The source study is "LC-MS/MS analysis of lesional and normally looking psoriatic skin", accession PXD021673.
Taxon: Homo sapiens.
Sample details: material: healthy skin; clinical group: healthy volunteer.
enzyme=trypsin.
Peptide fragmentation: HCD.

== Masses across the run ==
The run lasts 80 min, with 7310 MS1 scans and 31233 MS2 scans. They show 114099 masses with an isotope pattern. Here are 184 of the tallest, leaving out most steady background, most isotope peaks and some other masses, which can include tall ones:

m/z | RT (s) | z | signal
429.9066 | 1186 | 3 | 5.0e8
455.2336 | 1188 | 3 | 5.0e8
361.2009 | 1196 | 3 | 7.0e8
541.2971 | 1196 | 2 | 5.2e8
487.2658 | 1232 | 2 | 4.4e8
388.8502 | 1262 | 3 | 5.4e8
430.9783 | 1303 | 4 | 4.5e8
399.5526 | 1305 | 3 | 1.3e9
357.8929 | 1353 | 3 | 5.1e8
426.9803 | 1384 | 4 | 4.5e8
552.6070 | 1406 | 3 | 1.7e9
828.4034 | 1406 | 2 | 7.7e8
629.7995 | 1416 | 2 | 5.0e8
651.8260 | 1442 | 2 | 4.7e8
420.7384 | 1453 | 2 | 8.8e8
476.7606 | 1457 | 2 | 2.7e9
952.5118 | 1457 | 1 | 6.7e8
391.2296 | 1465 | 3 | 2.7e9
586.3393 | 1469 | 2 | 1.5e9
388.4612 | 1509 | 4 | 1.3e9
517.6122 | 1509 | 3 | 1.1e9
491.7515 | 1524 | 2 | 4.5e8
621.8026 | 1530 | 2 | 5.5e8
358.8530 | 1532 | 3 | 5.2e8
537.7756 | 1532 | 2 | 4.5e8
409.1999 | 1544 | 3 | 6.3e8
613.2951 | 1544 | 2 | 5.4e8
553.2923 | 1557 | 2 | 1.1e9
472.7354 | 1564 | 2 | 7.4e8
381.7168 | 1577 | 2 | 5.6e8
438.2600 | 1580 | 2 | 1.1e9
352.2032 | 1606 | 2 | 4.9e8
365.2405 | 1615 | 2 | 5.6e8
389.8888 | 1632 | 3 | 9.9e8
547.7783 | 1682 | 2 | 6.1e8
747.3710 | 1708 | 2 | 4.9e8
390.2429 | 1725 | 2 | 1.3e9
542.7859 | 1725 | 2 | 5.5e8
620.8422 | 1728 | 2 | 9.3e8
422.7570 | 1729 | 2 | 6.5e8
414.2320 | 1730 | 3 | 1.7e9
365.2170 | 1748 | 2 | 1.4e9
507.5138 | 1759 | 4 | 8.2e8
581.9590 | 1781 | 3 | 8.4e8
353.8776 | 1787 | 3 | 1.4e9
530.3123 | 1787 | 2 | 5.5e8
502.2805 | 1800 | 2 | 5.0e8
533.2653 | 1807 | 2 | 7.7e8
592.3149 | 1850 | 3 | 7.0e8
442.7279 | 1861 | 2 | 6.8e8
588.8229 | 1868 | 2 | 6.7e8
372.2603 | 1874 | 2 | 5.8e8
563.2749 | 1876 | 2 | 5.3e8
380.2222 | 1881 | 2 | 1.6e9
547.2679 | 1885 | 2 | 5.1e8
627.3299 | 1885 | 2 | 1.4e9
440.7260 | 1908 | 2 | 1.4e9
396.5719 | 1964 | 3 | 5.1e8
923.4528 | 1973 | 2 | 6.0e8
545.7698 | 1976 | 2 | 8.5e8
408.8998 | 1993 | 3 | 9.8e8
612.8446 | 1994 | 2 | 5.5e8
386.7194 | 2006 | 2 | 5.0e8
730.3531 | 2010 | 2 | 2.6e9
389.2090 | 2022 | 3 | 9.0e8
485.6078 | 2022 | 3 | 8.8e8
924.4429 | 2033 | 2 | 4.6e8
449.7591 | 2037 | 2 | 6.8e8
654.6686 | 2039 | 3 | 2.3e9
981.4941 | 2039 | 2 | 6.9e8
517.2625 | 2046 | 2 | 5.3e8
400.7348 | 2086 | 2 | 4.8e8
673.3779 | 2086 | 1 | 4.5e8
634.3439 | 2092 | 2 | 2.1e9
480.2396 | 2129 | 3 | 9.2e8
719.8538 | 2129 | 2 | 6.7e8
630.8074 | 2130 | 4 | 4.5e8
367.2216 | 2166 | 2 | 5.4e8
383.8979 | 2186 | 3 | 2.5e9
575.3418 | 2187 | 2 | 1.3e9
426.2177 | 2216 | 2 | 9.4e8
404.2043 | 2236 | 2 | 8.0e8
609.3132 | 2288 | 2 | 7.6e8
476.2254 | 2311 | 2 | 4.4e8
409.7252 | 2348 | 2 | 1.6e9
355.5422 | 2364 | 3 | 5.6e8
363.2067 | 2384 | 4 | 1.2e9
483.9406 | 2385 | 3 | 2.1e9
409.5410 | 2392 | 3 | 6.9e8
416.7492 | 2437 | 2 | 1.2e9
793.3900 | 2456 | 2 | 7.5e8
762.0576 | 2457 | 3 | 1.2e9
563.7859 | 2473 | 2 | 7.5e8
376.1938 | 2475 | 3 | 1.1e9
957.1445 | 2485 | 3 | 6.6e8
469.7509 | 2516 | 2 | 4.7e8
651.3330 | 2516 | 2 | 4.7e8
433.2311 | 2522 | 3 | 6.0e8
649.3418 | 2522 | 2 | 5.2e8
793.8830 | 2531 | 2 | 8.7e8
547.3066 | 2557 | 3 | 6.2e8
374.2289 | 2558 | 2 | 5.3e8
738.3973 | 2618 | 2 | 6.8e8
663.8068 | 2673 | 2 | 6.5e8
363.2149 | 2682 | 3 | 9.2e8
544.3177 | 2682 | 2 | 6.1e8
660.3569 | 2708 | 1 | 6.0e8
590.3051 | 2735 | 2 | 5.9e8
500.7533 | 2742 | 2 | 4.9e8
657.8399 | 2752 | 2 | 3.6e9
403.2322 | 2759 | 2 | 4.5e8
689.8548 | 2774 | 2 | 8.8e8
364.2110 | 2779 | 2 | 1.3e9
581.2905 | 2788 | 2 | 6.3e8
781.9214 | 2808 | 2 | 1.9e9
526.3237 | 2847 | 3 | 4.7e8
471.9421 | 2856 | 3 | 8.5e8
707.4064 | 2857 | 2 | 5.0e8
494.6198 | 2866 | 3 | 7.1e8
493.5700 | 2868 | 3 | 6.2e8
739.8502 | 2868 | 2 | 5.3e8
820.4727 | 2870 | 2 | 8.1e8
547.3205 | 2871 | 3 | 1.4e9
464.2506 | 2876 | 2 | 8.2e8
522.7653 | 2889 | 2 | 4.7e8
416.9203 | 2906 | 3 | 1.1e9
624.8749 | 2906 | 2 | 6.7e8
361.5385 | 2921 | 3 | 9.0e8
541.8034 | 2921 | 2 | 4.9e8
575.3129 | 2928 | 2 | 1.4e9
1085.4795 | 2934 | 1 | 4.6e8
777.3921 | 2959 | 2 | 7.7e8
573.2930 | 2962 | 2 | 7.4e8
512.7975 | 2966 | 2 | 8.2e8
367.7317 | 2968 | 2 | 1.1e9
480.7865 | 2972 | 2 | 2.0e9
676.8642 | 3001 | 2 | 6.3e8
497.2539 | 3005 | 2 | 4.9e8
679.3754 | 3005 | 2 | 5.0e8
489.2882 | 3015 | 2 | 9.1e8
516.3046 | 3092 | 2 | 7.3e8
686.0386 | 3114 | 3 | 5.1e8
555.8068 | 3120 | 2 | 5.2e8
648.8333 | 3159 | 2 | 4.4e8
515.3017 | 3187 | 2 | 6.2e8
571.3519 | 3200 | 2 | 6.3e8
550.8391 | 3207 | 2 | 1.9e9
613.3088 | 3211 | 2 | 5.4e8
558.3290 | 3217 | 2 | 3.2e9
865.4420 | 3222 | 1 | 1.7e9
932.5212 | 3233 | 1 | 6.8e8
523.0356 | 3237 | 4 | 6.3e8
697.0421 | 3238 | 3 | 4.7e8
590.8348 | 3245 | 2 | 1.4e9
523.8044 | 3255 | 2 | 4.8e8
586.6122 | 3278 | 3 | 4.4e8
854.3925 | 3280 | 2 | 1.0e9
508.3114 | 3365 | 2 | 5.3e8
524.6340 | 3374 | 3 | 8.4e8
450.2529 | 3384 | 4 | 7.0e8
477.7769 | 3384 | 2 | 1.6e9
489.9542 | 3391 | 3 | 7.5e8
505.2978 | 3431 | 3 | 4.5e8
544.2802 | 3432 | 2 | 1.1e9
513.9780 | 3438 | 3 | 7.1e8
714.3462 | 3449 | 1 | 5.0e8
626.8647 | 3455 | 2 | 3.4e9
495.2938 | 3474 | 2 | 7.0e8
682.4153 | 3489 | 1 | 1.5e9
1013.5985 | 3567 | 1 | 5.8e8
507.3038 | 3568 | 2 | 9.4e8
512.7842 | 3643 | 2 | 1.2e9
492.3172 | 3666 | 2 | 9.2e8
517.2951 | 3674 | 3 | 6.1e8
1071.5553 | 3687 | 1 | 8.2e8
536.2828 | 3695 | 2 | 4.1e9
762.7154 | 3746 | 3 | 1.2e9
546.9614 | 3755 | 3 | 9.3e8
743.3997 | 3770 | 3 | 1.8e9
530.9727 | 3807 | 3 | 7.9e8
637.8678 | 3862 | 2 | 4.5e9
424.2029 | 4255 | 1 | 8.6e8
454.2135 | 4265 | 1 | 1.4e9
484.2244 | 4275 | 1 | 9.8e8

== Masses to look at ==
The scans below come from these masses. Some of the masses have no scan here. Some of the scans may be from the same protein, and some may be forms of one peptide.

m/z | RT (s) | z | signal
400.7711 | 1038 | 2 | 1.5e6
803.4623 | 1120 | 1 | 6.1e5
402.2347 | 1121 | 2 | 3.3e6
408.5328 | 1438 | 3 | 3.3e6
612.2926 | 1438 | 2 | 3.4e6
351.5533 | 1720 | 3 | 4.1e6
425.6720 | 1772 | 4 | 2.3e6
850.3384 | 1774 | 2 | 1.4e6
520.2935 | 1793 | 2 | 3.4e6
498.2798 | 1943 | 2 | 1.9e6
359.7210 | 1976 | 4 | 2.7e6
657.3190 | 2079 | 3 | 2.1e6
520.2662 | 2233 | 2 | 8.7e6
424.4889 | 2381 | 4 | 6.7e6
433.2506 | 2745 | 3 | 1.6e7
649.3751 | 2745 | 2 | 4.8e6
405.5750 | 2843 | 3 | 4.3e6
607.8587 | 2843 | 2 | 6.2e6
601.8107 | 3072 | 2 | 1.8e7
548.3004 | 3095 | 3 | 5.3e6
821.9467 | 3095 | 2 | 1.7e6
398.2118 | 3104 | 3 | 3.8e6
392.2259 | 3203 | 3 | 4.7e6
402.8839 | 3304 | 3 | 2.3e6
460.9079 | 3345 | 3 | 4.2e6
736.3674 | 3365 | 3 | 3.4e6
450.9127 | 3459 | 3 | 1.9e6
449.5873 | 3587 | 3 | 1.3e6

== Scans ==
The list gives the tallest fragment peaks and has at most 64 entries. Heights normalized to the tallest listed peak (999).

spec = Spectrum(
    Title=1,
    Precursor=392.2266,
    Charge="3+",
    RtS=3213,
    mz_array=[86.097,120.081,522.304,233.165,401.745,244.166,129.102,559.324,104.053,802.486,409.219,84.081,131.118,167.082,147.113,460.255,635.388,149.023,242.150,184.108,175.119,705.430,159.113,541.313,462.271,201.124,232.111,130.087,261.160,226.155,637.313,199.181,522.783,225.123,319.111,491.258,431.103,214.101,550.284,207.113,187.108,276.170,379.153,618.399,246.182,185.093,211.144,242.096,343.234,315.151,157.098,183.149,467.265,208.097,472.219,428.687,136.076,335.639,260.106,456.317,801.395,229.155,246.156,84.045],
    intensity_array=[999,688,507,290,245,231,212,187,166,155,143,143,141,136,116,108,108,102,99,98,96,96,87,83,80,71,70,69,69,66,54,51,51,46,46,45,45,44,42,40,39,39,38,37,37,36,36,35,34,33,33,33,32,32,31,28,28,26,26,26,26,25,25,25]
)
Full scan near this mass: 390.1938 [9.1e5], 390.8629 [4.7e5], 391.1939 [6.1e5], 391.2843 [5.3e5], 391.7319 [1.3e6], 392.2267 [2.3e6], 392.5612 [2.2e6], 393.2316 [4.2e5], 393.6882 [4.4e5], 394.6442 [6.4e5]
Peak identities:
84.045	imm Q-NH3
84.081	imm K-NH3
86.097	imm L/I
104.053	imm M
120.081	imm F
129.102	y1-H2O
130.087	y1-NH3
147.113	y1
157.098	int(PS-CO)
167.082	int(PS-H2O)
185.093	int(PS)
225.123	b2-NH3
226.155	y2-H2O
232.111	int(QM-CO)
242.150	b2
244.166	y2
260.106	int(QM)
276.170	int(FK)
343.234	y3
401.745	y7++
460.255	int(PSFK)
462.271	int(SFKV)
467.265	y8++
522.783	y9-NH3++
559.324	int(PSFKV)
618.399	y5
705.430	y6
802.486	y7
Leading candidate: LQMPSFKVPK
Assignment confidence: 0.99
From: Protein AHNAK2 (AHNAK2, Q8IVF2)

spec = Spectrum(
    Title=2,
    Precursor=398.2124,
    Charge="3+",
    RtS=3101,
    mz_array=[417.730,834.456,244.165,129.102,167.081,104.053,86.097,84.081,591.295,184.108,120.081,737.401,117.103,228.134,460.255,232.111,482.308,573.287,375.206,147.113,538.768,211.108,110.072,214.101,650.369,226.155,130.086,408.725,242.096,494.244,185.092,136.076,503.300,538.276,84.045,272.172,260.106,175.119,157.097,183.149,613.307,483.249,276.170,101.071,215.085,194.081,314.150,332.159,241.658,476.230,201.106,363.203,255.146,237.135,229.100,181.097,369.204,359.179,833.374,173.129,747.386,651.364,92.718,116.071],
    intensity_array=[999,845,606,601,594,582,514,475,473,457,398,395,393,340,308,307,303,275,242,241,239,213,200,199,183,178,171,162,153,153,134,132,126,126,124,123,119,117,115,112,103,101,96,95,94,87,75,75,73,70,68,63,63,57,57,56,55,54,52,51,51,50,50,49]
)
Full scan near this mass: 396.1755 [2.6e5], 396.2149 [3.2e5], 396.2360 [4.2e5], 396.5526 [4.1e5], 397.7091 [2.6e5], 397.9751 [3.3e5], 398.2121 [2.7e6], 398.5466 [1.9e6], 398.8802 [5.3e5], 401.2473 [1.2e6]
Peak identities:
84.045	imm Q-NH3
84.081	imm K-NH3
101.071	imm Q
104.053	imm M
120.081	imm F
129.102	y1-H2O
130.086	y1-NH3
147.113	y1
157.097	int(PS-CO)
167.081	int(PS-H2O)
185.092	int(PS)
201.106	int(MP-CO)
211.108	b2-NH3
226.155	y2-H2O
228.134	b2
229.100	int(MP)
232.111	int(QM-CO)
244.165	y2
260.106	int(QM)
276.170	int(FK)
314.150	int(PSF-H2O)
332.159	int(PSF)
363.203	int(SFK)
369.204	y6++
375.206	y3
408.725	y7-H2O++
417.730	y7++
460.255	int(PSFK)
483.249	y8++
494.244	int(SFKM)
503.300	y4
538.276	y9-H2O++
538.768	y9-NH3++
591.295	int(PSFKM)
650.369	y5
737.401	y6
834.456	y7
Leading candidate: VQMPSFKMPK
Assignment confidence: 0.99
From: Protein AHNAK2 (AHNAK2, Q8IVF2)

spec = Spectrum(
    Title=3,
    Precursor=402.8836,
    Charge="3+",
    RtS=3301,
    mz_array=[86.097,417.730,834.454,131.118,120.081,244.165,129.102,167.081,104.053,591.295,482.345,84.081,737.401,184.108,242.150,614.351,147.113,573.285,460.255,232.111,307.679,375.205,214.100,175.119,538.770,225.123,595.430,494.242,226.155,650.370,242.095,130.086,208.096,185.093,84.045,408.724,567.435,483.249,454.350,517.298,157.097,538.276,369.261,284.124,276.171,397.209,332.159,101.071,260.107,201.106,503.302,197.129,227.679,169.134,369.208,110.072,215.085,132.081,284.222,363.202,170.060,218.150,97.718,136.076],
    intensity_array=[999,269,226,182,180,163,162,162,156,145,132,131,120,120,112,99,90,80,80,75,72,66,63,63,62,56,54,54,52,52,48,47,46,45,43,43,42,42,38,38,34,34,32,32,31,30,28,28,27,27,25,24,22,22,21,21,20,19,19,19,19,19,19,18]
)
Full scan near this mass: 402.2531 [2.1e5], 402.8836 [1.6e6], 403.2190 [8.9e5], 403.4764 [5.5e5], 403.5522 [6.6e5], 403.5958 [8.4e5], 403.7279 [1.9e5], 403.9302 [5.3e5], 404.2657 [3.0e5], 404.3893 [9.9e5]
Peak identities:
84.045	imm Q-NH3
84.081	imm K-NH3
86.097	imm L/I
101.071	imm Q
104.053	imm M
120.081	imm F
129.102	y1-H2O
130.086	y1-NH3
147.113	y1
157.097	int(PS-CO)
167.081	int(PS-H2O)
185.093	int(PS)
225.123	b2-NH3
226.155	y2-H2O
232.111	int(QM-CO)
242.150	b2
244.165	y2
260.107	int(QM)
276.171	int(FK)
332.159	int(PSF)
363.202	int(SFK)
369.208	y6++
375.205	y3
397.209	prec-NH3+++
408.724	y7-H2O++
417.730	y7++
460.255	int(PSFK)
483.249	y8++
494.242	int(SFKM)
503.302	y4
538.276	y9-H2O++
538.770	y9-NH3++
591.295	int(PSFKM)
650.370	y5
737.401	y6
834.454	y7
Leading candidate: LQMPSFKMPK
Assignment confidence: 0.99
From: Protein AHNAK2 (AHNAK2, Q8IVF2)

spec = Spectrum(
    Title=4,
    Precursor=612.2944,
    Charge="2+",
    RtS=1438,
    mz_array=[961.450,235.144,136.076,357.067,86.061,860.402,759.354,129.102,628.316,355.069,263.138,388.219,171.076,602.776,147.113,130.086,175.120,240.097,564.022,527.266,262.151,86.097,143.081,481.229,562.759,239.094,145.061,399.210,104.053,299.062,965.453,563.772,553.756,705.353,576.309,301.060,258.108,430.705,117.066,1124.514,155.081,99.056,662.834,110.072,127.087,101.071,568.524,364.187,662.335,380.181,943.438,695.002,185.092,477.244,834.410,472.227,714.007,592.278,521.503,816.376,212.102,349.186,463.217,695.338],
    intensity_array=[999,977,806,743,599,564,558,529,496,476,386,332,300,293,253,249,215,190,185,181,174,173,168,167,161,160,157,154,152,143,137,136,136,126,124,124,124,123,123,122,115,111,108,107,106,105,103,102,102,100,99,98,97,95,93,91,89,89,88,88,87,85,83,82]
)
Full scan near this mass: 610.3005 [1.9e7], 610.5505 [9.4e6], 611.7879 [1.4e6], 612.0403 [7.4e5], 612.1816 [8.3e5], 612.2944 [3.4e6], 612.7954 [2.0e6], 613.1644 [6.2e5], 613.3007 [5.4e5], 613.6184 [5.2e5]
Peak identities:
101.071	imm Q
104.053	imm M
110.072	imm H
136.076	imm Y
175.120	y1
235.144	a2
262.151	y2
263.138	b2
364.187	b3
380.181	y6++
399.210	y3
430.705	y7++
472.227	y8-H2O++
481.229	y8++
527.266	y4
553.756	y9-H2O++
562.759	y9++
628.316	y5
759.354	y6
860.402	y7
943.438	y8-H2O
961.450	y8
1124.514	y9
Leading candidate: VYTTMTQHSR
Assignment confidence: 0.99
From: Protein AHNAK2 (AHNAK2, Q8IVF2)

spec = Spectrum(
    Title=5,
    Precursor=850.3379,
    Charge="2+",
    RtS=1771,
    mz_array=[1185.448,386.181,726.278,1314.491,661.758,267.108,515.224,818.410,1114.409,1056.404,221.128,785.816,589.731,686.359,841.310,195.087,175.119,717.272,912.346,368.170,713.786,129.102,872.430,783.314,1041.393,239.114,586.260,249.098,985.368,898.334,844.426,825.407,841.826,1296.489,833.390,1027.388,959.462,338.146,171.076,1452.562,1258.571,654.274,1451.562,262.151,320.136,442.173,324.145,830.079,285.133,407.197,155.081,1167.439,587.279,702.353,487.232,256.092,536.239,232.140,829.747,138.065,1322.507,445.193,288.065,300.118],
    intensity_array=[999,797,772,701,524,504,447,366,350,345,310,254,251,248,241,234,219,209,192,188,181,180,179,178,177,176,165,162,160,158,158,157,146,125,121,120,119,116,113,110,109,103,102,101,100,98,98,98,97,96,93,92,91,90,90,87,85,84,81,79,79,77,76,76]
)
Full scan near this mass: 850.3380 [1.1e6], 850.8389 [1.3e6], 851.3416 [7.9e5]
Peak identities:
175.119	y1
221.128	a2
239.114	int(HE-CO)
249.098	int(HE-H2O)
262.151	y2
267.108	int(HE)
285.133	int(FH)
320.136	int(HEA-H2O)
338.146	int(HEA)
368.170	b3-H2O
386.181	b3
487.232	a4
515.224	b4
586.260	b5
717.272	y10-H2O++
726.278	y10++
783.314	y4
841.826	prec-NH3++
898.334	y5
1027.388	y6
1114.409	y7
1167.439	y8-H2O
1185.448	y8
1296.489	y9-H2O
1314.491	y9
1451.562	y10
1452.562	y10 iso1
Leading candidate: TFHEASEDC[+305.0682]ISR
Assignment confidence: 0.85
From: Tetranectin (CLEC3B, P05452)

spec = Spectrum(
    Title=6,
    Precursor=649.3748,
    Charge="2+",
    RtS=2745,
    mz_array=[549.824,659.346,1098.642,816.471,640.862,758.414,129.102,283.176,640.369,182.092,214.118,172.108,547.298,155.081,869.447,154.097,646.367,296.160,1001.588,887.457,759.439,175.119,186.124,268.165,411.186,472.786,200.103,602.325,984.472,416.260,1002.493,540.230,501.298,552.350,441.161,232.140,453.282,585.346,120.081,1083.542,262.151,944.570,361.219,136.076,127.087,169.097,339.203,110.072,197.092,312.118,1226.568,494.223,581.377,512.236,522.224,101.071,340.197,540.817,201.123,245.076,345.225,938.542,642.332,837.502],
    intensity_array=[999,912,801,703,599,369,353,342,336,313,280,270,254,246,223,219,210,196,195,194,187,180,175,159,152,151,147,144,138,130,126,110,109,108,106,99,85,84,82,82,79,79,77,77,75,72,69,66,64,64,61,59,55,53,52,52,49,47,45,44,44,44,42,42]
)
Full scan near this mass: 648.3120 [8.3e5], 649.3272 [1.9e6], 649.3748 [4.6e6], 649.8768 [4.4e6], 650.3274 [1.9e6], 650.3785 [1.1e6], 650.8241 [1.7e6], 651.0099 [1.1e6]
Peak identities:
101.071	a1
127.087	int(PG-CO)
155.081	int(PG)
169.097	int(AP)
172.108	a2
175.119	y1
182.092	b2-H2O
186.124	int(GK)
200.103	b2
262.151	y2
283.176	int(PGK)
340.197	int(PGKG)
361.219	y3
453.282	int(PGKGL)
472.786	y8++
501.298	y9++
540.817	y10-H2O++
547.298	y4
549.824	y10++
552.350	int(PGKGLV)
585.346	y11++
640.369	prec-H2O++
640.862	prec-NH3++
646.367	y5
816.471	y7
944.570	y8
1001.588	y9
1098.642	y10
Leading candidate: QAPGKGLVWVSR
Assignment confidence: 0.99
From: Immunoglobulin heavy variable 3-74 (IGHV3-74, A0A0B4J1X5)

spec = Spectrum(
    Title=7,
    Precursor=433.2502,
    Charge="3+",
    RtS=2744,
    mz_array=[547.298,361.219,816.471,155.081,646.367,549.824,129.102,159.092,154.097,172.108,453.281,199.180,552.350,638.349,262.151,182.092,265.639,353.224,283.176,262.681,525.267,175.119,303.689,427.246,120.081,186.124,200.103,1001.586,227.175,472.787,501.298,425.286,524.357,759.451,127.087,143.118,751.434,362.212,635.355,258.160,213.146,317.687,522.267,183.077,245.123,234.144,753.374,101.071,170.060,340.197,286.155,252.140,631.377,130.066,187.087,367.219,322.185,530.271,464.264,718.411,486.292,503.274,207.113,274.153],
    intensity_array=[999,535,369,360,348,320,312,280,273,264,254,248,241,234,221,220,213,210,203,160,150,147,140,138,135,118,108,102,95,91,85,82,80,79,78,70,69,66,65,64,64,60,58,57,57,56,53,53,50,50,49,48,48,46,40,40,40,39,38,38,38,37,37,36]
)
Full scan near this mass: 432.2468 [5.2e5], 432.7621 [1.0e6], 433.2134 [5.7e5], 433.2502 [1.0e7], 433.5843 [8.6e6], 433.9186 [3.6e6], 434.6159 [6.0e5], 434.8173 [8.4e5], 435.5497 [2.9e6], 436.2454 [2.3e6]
The same neutral mass as scan 6, in a different charge state and at about the same time. Shared peaks include scan 6's y3, y4, y5, y7, y8++, y9, y9++ and y10++.
Peak identities:
101.071	a1
127.087	int(PG-CO)
155.081	int(PG)
159.092	imm W
172.108	a2
175.119	y1
182.092	b2-H2O
183.077	b2-NH3
186.124	int(GK)
200.103	b2
245.123	y2-NH3
258.160	int(VW-CO)
262.151	y2
265.639	y4-NH3++
274.153	y4++
283.176	int(PGK)
286.155	int(VW)
317.687	b7-H2O++
340.197	int(PGKG)
361.219	y3
367.219	b8-H2O++
427.246	prec-H2O+++
453.281	int(PGKGL)
464.264	b5-H2O
472.787	y8++
501.298	y9++
522.267	b6-NH3
530.271	y4-NH3
547.298	y4
549.824	y10++
552.350	int(PGKGLV)
635.355	b7-NH3
646.367	y5
759.451	y6
816.471	y7
1001.586	y9
Leading candidate: QAPGKGLVWVSR
Assignment confidence: 0.99
From: Immunoglobulin heavy variable 3-74 (IGHV3-74, A0A0B4J1X5)

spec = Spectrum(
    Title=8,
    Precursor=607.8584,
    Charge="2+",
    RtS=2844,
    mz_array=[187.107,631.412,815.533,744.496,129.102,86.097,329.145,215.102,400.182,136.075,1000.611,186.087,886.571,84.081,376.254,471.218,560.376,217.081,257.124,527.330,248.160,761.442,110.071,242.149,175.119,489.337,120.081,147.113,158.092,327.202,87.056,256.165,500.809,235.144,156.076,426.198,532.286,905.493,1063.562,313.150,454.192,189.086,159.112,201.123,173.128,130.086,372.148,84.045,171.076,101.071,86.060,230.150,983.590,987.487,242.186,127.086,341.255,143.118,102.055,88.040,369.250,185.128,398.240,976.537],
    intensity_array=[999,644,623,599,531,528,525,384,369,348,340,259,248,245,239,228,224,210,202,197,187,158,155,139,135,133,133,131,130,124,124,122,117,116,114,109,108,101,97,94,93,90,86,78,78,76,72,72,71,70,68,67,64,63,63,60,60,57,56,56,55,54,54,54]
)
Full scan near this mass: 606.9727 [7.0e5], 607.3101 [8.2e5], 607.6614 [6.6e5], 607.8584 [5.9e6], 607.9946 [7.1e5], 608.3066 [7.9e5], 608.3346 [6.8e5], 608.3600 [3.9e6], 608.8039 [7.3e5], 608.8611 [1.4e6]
Peak identities:
84.081	imm K-NH3
86.097	imm L/I
87.056	imm N
88.040	a1
129.102	y1-H2O
130.086	y1-NH3
147.113	y1
158.092	int(NA-CO)
185.128	int(AI)
186.087	int(NA)
187.107	a2
215.102	b2
230.150	y2-H2O
242.186	int(IK)
248.160	y2
256.165	int(AAI)
257.124	int(NAA)
327.202	int(AAIA)
329.145	b3
369.250	int(IAAI)
376.254	y3
400.182	b4
454.192	b5-NH3
471.218	b5
489.337	y4
500.809	y10++
560.376	y5
631.412	y6
744.496	y7
815.533	y8
886.571	y9
983.590	y10-NH3
1000.611	y10
Leading candidate: DVNAAIAAIKTK
Assignment confidence: 0.99
From: Tubulin alpha-4A chain (TUBA4A, P68366)

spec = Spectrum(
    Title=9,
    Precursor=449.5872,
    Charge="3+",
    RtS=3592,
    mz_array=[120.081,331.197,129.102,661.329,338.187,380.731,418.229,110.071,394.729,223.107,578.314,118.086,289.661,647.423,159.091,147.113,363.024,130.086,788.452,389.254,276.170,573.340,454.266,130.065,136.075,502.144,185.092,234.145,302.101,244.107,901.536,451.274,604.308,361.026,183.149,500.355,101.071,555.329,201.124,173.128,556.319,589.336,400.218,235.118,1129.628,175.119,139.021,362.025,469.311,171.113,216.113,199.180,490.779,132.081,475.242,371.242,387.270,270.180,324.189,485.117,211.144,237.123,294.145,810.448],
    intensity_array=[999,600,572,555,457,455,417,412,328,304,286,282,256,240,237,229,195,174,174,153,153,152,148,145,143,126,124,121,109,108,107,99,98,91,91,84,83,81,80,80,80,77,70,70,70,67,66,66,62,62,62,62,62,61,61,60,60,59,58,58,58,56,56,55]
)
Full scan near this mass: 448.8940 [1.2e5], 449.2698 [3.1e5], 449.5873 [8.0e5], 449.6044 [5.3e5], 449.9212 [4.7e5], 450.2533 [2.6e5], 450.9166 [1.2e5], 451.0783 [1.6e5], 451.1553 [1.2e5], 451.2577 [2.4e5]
Peak identities:
120.081	imm F
129.102	y1-H2O
130.086	y1-NH3
147.113	y1
159.091	imm W
234.145	y2
276.170	b2
294.145	y5-NH3++
331.197	y3
371.242	b3-H2O
389.254	b3
400.218	y4-H2O
418.229	y4
555.329	b5-H2O
573.340	b5
604.308	y5
661.329	y6
Leading candidate: FKIPSLGWSPSK
Assignment confidence: 0.99
From: Protein AHNAK2 (AHNAK2, Q8IVF2)

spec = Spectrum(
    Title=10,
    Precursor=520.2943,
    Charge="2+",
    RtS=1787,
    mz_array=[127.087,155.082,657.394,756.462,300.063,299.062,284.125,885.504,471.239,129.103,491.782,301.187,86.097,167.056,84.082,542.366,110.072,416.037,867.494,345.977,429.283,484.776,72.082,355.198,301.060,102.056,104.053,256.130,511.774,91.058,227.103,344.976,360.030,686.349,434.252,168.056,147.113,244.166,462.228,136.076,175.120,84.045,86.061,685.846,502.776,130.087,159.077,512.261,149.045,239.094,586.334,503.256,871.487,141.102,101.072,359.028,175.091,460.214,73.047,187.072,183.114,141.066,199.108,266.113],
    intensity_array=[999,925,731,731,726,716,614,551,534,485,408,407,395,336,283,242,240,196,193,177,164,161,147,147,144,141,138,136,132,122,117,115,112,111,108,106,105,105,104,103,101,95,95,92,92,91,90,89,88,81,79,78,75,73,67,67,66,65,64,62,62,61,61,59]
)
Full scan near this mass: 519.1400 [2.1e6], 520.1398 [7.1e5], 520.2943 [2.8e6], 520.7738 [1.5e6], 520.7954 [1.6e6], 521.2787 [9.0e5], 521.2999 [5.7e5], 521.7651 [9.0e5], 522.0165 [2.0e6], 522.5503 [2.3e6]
Peak identities:
72.082	imm V
84.045	imm E-H2O
84.082	imm K-NH3
86.097	imm L/I
102.056	imm E
127.087	a2
129.103	y1-H2O
130.087	y1-NH3
147.113	y1
155.082	b2
199.108	int(PE-CO)
227.103	int(PE)
244.166	y2
256.130	a3
266.113	b3-H2O
284.125	b3
301.187	y3
429.283	y4
434.252	y8-H2O++
491.782	y9++
542.366	y5
657.394	y6
756.462	y7
867.494	y8-H2O
885.504	y8
Leading candidate: GPEVDIKGPK
Assignment confidence: 0.90

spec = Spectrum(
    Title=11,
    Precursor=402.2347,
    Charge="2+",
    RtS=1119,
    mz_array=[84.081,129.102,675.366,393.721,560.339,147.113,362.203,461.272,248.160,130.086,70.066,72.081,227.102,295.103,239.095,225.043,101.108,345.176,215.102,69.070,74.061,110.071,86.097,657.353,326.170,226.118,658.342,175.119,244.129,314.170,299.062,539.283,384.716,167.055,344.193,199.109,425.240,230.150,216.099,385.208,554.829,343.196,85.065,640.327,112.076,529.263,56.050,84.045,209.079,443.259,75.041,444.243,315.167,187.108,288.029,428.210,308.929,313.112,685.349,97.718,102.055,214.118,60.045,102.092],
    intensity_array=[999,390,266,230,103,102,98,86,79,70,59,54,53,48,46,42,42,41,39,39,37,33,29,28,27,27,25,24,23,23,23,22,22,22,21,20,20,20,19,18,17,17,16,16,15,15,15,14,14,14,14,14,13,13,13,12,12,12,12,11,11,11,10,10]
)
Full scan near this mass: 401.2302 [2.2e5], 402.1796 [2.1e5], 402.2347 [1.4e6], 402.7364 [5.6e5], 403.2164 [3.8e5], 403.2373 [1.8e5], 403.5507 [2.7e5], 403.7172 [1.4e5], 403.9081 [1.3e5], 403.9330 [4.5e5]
Peak identities:
72.081	imm V
74.061	imm T
84.081	imm K-NH3
101.108	a1
129.102	y1-H2O
130.086	y1-NH3
147.113	y1
187.108	int(DV-CO)
214.118	int(VN)
215.102	int(DV)
216.099	int(NT)
226.118	b2-H2O
227.102	b2-NH3
230.150	y2-H2O
244.129	b2
248.160	y2
314.170	int(DVV)
315.167	int(VNT)
326.170	b3-NH3
343.196	b3
344.193	y3-H2O
345.176	y3-NH3
362.203	y3
393.721	prec-NH3++
425.240	b4-NH3
443.259	y4-H2O
444.243	y4-NH3
461.272	y4
539.283	b5-NH3
560.339	y5
640.327	b6-NH3
657.353	b6
658.342	y6-NH3
675.366	y6
Leading candidate: KDVVNTK
Assignment confidence: 0.99
From: Tetranectin (CLEC3B, P05452)

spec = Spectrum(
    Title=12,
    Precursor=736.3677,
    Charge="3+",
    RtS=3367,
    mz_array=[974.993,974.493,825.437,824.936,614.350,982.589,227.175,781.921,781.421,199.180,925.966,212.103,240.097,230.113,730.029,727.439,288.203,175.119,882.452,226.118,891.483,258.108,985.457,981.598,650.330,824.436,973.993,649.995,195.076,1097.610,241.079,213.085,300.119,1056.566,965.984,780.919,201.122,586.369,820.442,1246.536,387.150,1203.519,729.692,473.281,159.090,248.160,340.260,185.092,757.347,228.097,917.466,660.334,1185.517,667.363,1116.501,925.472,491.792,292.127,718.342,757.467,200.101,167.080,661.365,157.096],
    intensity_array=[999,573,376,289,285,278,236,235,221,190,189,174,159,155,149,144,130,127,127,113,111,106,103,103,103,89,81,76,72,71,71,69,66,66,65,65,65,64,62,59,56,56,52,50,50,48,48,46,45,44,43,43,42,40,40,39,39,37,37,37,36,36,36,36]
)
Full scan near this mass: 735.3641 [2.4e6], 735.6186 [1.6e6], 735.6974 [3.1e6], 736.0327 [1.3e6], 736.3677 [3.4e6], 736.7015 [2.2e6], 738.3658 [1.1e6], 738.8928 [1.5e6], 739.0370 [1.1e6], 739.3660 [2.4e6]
Peak identities:
201.122	a2
248.160	y2
660.334	y12-H2O++
820.442	y7
891.483	y8
985.457	b9
1116.501	b10
1185.517	b11-H2O
1203.519	b11
Leading candidate: LDGGRLEEDMSLADKDLTTK
Assignment confidence: 0.90
From: Protein AHNAK2 (AHNAK2, Q8IVF2)

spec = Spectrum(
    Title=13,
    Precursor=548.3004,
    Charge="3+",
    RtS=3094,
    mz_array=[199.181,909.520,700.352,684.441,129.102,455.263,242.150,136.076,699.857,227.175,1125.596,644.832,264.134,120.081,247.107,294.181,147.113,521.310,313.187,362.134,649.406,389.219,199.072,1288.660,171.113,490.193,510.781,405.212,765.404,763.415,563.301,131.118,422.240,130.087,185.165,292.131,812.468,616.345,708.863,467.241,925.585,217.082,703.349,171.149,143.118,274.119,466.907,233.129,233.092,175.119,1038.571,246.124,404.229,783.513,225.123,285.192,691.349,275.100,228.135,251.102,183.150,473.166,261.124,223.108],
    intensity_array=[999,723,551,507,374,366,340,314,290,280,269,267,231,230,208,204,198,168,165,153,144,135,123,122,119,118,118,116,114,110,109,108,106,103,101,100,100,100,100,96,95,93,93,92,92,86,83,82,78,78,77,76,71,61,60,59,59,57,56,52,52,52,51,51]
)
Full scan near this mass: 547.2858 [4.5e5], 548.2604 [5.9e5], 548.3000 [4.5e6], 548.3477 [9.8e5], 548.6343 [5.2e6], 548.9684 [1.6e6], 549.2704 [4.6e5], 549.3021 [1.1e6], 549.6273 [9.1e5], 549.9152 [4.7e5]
Peak identities:
120.081	imm F
129.102	y1-H2O
130.087	y1-NH3
136.076	imm Y
147.113	y1
199.072	int(SE-H2O)
199.181	a2
217.082	int(SE)
223.108	int(YS-CO)
227.175	b2
228.135	int(VQ)
233.092	int(YS-H2O)
233.129	int(PY-CO)
242.150	int(LQ)
251.102	int(YS)
261.124	int(PY)
264.134	int(QY-CO)
292.131	int(QY)
294.181	y2
389.219	int(PYK)
404.229	y3-H2O
405.212	y3-NH3
422.240	y3
455.263	y7++
510.781	y8-H2O++
521.310	y4
563.301	y9++
616.345	int(PYKVQ)
644.832	y10++
649.406	y5
699.857	y11-H2O++
700.352	y11-NH3++
708.863	y11++
763.415	int(PYKVQF)
765.404	y12++
812.468	y6
909.520	y7
1038.571	y8
1125.596	y9
1288.660	y10
Leading candidate: ILQYSEPYKVQFK
Assignment confidence: 0.99
From: Protein AHNAK2 (AHNAK2, Q8IVF2)

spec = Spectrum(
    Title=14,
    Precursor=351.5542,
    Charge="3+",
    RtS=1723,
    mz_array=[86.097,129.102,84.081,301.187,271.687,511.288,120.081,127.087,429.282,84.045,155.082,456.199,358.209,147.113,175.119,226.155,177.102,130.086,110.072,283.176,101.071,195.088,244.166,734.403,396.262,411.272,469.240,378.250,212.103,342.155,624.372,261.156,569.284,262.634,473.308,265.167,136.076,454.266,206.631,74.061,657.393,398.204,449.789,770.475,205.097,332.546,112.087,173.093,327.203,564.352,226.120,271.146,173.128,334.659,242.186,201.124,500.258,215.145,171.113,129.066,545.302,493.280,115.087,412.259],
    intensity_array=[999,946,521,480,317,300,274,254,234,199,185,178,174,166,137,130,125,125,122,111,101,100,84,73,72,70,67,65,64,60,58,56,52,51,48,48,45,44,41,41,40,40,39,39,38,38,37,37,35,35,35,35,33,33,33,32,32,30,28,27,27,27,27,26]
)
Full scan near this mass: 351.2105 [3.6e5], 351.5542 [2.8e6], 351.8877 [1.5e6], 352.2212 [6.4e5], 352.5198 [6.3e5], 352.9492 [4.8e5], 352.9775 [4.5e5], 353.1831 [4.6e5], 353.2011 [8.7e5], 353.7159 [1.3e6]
Peak identities:
74.061	y1++
84.081	imm K-NH3
86.097	imm L/I
127.087	a2
129.102	y1-H2O
130.086	y1-NH3
147.113	y1
155.082	b2
206.631	y4-NH3++
215.145	y4++
226.155	y2-H2O
242.186	int(KL)
244.166	y2
265.167	b3-H2O
271.687	y5++
283.176	b3
301.187	y3
332.546	y9+++
378.250	b4-H2O
396.262	b4
411.272	y4-H2O
412.259	y4-NH3
429.282	y4
449.789	y8++
454.266	int(PKLD)
493.280	b5-H2O
511.288	b5
624.372	b6
657.393	y6
770.475	y7
Leading candidate: GPKLDLKGPK
Assignment confidence: 0.99
From: Protein AHNAK2 (AHNAK2, Q8IVF2)

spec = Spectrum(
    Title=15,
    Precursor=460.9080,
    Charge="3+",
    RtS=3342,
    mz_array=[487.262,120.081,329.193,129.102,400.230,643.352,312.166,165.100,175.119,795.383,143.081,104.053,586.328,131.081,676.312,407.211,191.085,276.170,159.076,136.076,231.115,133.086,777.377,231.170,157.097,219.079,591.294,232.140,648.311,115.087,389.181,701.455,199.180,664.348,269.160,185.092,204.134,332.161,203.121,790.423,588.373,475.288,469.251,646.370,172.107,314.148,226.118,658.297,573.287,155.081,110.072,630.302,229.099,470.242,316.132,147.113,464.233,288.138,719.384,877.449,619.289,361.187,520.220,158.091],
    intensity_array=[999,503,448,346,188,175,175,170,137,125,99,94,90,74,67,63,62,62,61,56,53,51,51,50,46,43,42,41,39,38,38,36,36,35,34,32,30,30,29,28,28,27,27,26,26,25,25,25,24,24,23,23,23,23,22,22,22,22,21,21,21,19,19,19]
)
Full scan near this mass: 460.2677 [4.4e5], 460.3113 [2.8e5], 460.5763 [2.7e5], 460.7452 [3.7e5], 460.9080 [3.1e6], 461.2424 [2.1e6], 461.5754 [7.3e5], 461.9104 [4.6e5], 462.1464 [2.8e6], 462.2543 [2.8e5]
Peak identities:
104.053	imm M
120.081	imm F
129.102	int(GV-CO)
131.081	int(SA-CO)
155.081	int(PG)
157.097	int(GV)
158.091	y1-NH3
159.076	int(SA)
165.100	y3++
175.119	y1
185.092	int(PS)
226.118	int(APG)
229.099	int(MP)
232.140	y2
276.170	b2
312.166	y3-NH3
314.148	int(PSF-H2O)
316.132	int(MPS)
329.193	y3
332.161	int(PSF)
389.181	int(PSFG)
400.230	y4
407.211	b3
469.251	y5-H2O
487.262	y5
573.287	b5-H2O
586.328	y6
591.294	b5
643.352	y7
777.377	b7-H2O
790.423	y8
795.383	b7
877.449	y9
Leading candidate: FKMPSFGVSAPGR
Assignment confidence: 0.99
From: Protein AHNAK2 (AHNAK2, Q8IVF2)

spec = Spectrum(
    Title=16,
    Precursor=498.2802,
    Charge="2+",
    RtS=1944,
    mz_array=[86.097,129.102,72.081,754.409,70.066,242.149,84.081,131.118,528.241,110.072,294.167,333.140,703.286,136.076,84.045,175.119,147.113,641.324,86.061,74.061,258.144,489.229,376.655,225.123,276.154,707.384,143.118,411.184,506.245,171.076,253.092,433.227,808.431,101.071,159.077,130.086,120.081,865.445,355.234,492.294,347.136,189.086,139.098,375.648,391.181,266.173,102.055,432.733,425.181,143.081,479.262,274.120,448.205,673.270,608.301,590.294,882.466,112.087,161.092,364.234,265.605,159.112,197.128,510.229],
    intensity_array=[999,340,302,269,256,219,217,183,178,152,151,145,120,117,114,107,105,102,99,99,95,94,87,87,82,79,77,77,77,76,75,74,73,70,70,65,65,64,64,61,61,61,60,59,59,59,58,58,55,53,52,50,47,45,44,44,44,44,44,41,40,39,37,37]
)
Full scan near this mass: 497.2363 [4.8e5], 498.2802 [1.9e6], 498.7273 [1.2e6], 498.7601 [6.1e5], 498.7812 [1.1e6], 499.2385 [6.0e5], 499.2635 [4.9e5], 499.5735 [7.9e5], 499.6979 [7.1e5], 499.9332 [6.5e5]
Peak identities:
84.045	imm E-H2O
84.081	imm K-NH3
86.097	imm L/I
101.071	imm Q
102.055	imm E
110.072	imm H
129.102	y1-H2O
130.086	y1-NH3
147.113	y1
225.123	b2-NH3
242.149	b2
258.144	y2-H2O
276.154	y2
355.234	b3
364.234	int(LIH)
391.181	y3
432.733	y7-H2O++
433.227	y7-NH3++
479.262	int(LIHD)
492.294	int(QLIH)
510.229	y4-H2O
528.241	y4
641.324	y5
754.409	y6
865.445	y7-NH3
882.466	y7
Leading candidate: IQLIHDEK
Assignment confidence: 0.99
From: Protein AHNAK2 (AHNAK2, Q8IVF2)

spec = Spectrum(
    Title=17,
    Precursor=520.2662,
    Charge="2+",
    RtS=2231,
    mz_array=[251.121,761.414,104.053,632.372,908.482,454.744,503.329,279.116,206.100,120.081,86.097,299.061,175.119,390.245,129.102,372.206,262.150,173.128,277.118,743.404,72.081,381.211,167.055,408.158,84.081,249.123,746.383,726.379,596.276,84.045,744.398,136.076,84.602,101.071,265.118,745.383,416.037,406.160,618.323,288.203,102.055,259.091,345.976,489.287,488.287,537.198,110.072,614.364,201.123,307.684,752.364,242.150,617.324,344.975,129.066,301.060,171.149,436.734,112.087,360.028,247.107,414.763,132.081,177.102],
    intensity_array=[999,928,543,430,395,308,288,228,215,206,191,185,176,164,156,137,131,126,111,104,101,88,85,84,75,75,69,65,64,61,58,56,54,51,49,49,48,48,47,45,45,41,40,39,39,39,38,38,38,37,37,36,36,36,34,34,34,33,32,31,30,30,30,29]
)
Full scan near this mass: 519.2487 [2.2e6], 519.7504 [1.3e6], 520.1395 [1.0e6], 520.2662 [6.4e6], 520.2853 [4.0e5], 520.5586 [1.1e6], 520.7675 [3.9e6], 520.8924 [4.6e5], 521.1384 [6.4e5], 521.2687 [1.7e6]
Peak identities:
84.045	imm E-H2O
84.081	imm K-NH3
86.097	imm L/I
102.055	imm E
104.053	imm M
112.087	imm R-NH3
120.081	imm F
175.119	y1
249.123	int(FE-CO)
251.121	a2
259.091	int(EE)
262.150	y2
277.118	int(FE)
279.116	b2
307.684	y5-H2O++
372.206	y6-H2O++
381.211	y6++
390.245	y3
406.160	int(FEE)
408.158	b3
454.744	y7++
503.329	y4
537.198	b4
614.364	y5-H2O
632.372	y5
743.404	y6-H2O
761.414	y6
908.482	y7
Leading candidate: MFEELKSR
Assignment confidence: 0.99
From: Tetranectin (CLEC3B, P05452)

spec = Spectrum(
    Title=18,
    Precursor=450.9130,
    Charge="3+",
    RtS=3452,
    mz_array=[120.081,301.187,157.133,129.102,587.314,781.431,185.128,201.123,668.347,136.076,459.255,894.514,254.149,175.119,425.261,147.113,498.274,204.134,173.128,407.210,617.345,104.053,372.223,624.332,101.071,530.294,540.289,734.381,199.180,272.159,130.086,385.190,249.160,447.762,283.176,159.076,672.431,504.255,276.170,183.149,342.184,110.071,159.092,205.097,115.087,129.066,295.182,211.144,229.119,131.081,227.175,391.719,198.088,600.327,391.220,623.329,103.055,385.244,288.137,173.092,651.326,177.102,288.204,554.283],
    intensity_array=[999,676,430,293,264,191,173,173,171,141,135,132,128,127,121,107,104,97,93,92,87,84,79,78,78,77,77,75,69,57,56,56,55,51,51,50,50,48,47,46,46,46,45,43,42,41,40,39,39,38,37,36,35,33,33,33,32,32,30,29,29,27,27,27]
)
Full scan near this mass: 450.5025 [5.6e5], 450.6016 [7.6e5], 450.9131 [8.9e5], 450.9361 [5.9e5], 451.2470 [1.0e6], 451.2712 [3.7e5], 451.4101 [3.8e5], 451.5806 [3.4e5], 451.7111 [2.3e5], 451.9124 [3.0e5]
Peak identities:
101.071	int(GA-CO)
104.053	imm M
120.081	imm F
129.066	int(GA)
129.102	y1-H2O
130.086	y1-NH3
131.081	int(AS-CO)
147.113	y1
159.076	int(AS)
177.102	int(FG-CO)
183.149	int(PL-CO)
204.134	y2
205.097	int(FG)
211.144	int(PL)
276.170	b2
283.176	y3-H2O
301.187	y3
342.184	int(MPL)
372.223	y4
407.210	b3
459.255	y5
530.294	y6
587.314	y7
617.345	b5
734.381	y8
Leading candidate: FKMPLFGASAPGK
Assignment confidence: 0.99
From: Protein AHNAK2 (AHNAK2, Q8IVF2)

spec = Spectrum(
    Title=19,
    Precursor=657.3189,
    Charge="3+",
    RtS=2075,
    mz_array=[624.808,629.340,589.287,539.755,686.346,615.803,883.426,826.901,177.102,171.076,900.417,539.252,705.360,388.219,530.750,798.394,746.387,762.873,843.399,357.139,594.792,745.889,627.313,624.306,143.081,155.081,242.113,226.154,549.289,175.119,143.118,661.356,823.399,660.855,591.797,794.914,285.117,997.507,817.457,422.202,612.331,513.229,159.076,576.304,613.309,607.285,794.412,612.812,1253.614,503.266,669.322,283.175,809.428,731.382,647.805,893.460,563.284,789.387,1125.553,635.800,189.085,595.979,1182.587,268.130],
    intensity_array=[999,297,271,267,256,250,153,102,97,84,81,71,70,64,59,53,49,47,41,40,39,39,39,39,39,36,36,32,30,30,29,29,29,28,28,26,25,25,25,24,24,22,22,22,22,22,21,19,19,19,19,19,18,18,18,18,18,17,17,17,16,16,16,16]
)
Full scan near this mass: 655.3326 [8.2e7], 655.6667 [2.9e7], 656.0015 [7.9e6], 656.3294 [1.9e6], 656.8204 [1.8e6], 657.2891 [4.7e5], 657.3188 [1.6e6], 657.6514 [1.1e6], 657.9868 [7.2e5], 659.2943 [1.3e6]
Peak identities: nothing assigned
Leading candidate: no peptide assigned

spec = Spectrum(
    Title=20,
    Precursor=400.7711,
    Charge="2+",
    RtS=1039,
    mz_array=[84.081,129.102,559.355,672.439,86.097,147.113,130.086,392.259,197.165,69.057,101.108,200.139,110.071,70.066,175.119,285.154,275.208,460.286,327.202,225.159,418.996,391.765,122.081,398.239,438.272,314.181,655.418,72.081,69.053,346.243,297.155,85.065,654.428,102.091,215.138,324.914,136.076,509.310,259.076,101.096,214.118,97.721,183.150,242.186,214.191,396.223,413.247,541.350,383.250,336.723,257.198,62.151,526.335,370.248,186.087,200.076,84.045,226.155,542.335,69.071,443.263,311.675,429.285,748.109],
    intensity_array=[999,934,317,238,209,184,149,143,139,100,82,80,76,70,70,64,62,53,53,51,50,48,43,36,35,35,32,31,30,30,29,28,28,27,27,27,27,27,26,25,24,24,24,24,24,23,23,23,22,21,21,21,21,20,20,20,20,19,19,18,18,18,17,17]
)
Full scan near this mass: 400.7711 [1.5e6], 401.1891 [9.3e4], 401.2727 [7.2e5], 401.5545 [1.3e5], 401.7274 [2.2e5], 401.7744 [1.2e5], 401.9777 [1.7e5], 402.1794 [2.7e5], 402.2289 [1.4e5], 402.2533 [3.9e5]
Peak identities:
72.081	imm V
84.081	imm K-NH3
86.097	imm L/I
101.108	a1
129.102	y1-H2O
130.086	y1-NH3
147.113	y1
214.191	a2
225.159	b2-NH3
242.186	b2
257.198	y2-H2O
275.208	y2
285.154	int(VNA)
314.181	int(NAK)
327.202	int(IVN)
336.723	y6++
346.243	y3
391.765	prec-H2O++
392.259	prec-NH3++
398.239	int(IVNA)
413.247	int(VNAK)
438.272	b4-NH3
443.263	y4-NH3
460.286	y4
509.310	b5-NH3
526.335	b5
559.355	y5
654.428	b6
655.418	y6-NH3
672.439	y6
Leading candidate: KIVNAKK
Assignment confidence: 0.99
From: Tetranectin (CLEC3B, P05452)

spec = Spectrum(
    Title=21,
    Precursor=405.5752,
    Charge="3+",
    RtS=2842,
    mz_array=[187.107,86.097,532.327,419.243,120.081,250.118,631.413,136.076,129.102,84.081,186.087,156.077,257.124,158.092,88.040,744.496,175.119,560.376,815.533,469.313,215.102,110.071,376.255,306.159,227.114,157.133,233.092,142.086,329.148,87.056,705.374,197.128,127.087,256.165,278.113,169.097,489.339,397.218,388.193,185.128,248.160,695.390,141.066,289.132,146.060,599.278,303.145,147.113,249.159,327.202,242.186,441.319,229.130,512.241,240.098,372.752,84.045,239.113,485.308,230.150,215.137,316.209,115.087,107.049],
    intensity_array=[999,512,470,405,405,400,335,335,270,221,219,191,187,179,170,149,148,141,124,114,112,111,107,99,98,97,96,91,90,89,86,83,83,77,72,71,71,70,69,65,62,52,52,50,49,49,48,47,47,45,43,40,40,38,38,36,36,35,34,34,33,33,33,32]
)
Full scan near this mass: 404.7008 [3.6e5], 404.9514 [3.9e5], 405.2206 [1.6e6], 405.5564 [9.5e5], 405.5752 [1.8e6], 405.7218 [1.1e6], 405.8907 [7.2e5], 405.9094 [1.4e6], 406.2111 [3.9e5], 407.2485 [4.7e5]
Same neutral mass as scan 8, at another charge and at about the same time. Shared peaks include that scan's y1, y2, y3, y4, y5, y6, y7 and y8.
Peak identities:
84.081	imm K-NH3
86.097	imm L/I
87.056	imm N
88.040	a1
129.102	y1-H2O
147.113	y1
187.107	a2
215.102	b2
230.150	y2-H2O
248.160	y2
256.165	int(AAI)
257.124	int(NAA)
316.209	y6++
327.202	int(AAIA)
329.148	b3
372.752	y7++
376.255	y3
489.339	y4
560.376	y5
631.413	y6
744.496	y7
815.533	y8
Leading candidate: DVNAAIAAIKTK
Assignment confidence: 0.99
From: Tubulin alpha-4A chain (TUBA4A, P68366)

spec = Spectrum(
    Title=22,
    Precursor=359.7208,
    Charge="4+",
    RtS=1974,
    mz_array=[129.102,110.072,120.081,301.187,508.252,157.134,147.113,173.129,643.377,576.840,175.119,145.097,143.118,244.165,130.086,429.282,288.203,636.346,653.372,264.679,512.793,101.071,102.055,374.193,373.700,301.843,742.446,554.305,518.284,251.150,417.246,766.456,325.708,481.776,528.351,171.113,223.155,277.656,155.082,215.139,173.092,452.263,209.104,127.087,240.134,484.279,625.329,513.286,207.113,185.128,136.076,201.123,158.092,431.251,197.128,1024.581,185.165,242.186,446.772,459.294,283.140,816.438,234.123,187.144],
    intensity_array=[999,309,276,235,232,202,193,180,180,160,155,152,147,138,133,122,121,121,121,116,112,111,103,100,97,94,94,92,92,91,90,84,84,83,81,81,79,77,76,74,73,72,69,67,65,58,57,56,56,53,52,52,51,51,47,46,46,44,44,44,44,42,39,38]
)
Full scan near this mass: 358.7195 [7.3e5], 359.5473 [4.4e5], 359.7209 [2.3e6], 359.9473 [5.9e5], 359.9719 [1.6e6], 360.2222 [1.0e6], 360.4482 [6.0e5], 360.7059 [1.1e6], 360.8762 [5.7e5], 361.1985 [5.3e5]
Peak identities:
101.071	imm Q
129.102	y1-H2O
130.086	y1-NH3
143.118	a2
147.113	y1
171.113	b2
244.165	y2
264.679	y5++
283.140	int(GPQ)
301.187	y3
429.282	y4
484.279	y9++
512.793	y10++
528.351	y5
576.840	y11++
643.377	y6
742.446	y7
1024.581	y10
Leading candidate: VALKGPQVDVKGPK
Assignment confidence: 0.99
From: Protein AHNAK2 (AHNAK2, Q8IVF2)

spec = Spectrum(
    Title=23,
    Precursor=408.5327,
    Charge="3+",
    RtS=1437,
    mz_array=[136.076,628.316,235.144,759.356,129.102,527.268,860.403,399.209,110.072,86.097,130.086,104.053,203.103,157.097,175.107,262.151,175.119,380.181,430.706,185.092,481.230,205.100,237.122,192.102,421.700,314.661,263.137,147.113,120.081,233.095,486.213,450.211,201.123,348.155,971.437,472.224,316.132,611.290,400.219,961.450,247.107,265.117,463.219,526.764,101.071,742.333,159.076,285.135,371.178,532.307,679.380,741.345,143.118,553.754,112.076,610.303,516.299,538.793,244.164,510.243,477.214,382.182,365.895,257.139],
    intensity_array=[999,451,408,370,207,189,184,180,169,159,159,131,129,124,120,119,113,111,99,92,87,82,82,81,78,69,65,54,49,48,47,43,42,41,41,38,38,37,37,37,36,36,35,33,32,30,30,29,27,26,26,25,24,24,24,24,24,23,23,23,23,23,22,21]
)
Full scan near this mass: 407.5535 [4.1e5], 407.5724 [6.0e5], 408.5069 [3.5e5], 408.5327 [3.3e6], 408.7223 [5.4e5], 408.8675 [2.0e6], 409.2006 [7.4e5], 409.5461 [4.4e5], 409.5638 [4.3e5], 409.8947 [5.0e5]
The same neutral mass as scan 4, at another charge and at about the same time. Recurring here: scan 4's y4, y5, y6, y6++, y7, y7++, y8 and y8++.
Peak identities:
101.071	imm Q
104.053	imm M
110.072	imm H
136.076	imm Y
175.107	int(TT-CO)
175.119	y1
185.092	int(TT-H2O)
203.103	int(TT)
205.100	int(TM-CO)
233.095	int(TM)
235.144	a2
237.122	int(YT-CO)
247.107	int(YT-H2O)
262.151	y2
263.137	b2
265.117	int(YT)
314.661	y5++
371.178	y6-H2O++
380.181	y6++
382.182	y3-NH3
399.209	y3
421.700	y7-H2O++
430.706	y7++
472.224	y8-H2O++
481.230	y8++
510.243	y4-NH3
527.268	y4
553.754	y9-H2O++
610.303	y5-H2O
611.290	y5-NH3
628.316	y5
741.345	y6-H2O
742.333	y6-NH3
759.356	y6
860.403	y7
961.450	y8
Leading candidate: VYTTMTQHSR
Assignment confidence: 0.99
From: Protein AHNAK2 (AHNAK2, Q8IVF2)

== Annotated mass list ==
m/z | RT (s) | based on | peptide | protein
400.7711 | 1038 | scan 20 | KIVNAKK | CLEC3B
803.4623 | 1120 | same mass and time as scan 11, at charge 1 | KDVVNTK | CLEC3B
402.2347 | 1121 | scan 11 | KDVVNTK | CLEC3B
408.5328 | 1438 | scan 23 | VYTTMTQHSR | AHNAK2
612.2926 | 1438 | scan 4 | VYTTMTQHSR | AHNAK2
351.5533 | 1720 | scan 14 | GPKLDLKGPK | AHNAK2
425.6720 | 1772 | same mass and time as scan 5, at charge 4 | TFHEASEDC[+305.0682]ISR | CLEC3B
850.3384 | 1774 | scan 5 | TFHEASEDC[+305.0682]ISR | CLEC3B
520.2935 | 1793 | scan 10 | GPEVDIKGPK | -
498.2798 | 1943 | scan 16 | IQLIHDEK | AHNAK2
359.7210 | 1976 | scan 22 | VALKGPQVDVKGPK | AHNAK2
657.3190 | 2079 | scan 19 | unknown | -
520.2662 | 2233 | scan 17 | MFEELKSR | CLEC3B
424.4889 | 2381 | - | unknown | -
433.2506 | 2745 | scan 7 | QAPGKGLVWVSR | IGHV3-74
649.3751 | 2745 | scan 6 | QAPGKGLVWVSR | IGHV3-74
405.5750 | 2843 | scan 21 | DVNAAIAAIKTK | TUBA4A
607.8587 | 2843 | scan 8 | DVNAAIAAIKTK | TUBA4A
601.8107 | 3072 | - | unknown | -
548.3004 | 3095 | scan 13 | ILQYSEPYKVQFK | AHNAK2
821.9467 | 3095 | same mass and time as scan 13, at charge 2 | ILQYSEPYKVQFK | AHNAK2
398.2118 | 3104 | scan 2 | VQMPSFKMPK | AHNAK2
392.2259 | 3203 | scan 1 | LQMPSFKVPK | AHNAK2
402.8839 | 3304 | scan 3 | LQMPSFKMPK | AHNAK2
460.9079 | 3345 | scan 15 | FKMPSFGVSAPGR | AHNAK2
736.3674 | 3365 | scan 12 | LDGGRLEEDMSLADKDLTTK | AHNAK2
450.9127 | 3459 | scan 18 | FKMPLFGASAPGK | AHNAK2
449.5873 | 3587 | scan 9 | FKIPSLGWSPSK | AHNAK2

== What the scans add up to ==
- Scans 1, 2, 3, 4, 9, 12, 13, 14, 15, 16, 18, 22 and 23: 12 peptides of Protein AHNAK2 (AHNAK2, Q8IVF2). These scans cover residues 177-189, 585-596, 648-655, 680-692, 775-784, 1094-1107, 1414-1423, 1470-1489, 1579-1588, 1993-2005, 2404-2413 and 5534-5543 of its 5795 residues.
- Scans 5, 11, 17 and 20: 4 peptides of Tetranectin (CLEC3B, P05452). These scans cover residues 30-50 and 90-101 of its 202 residues.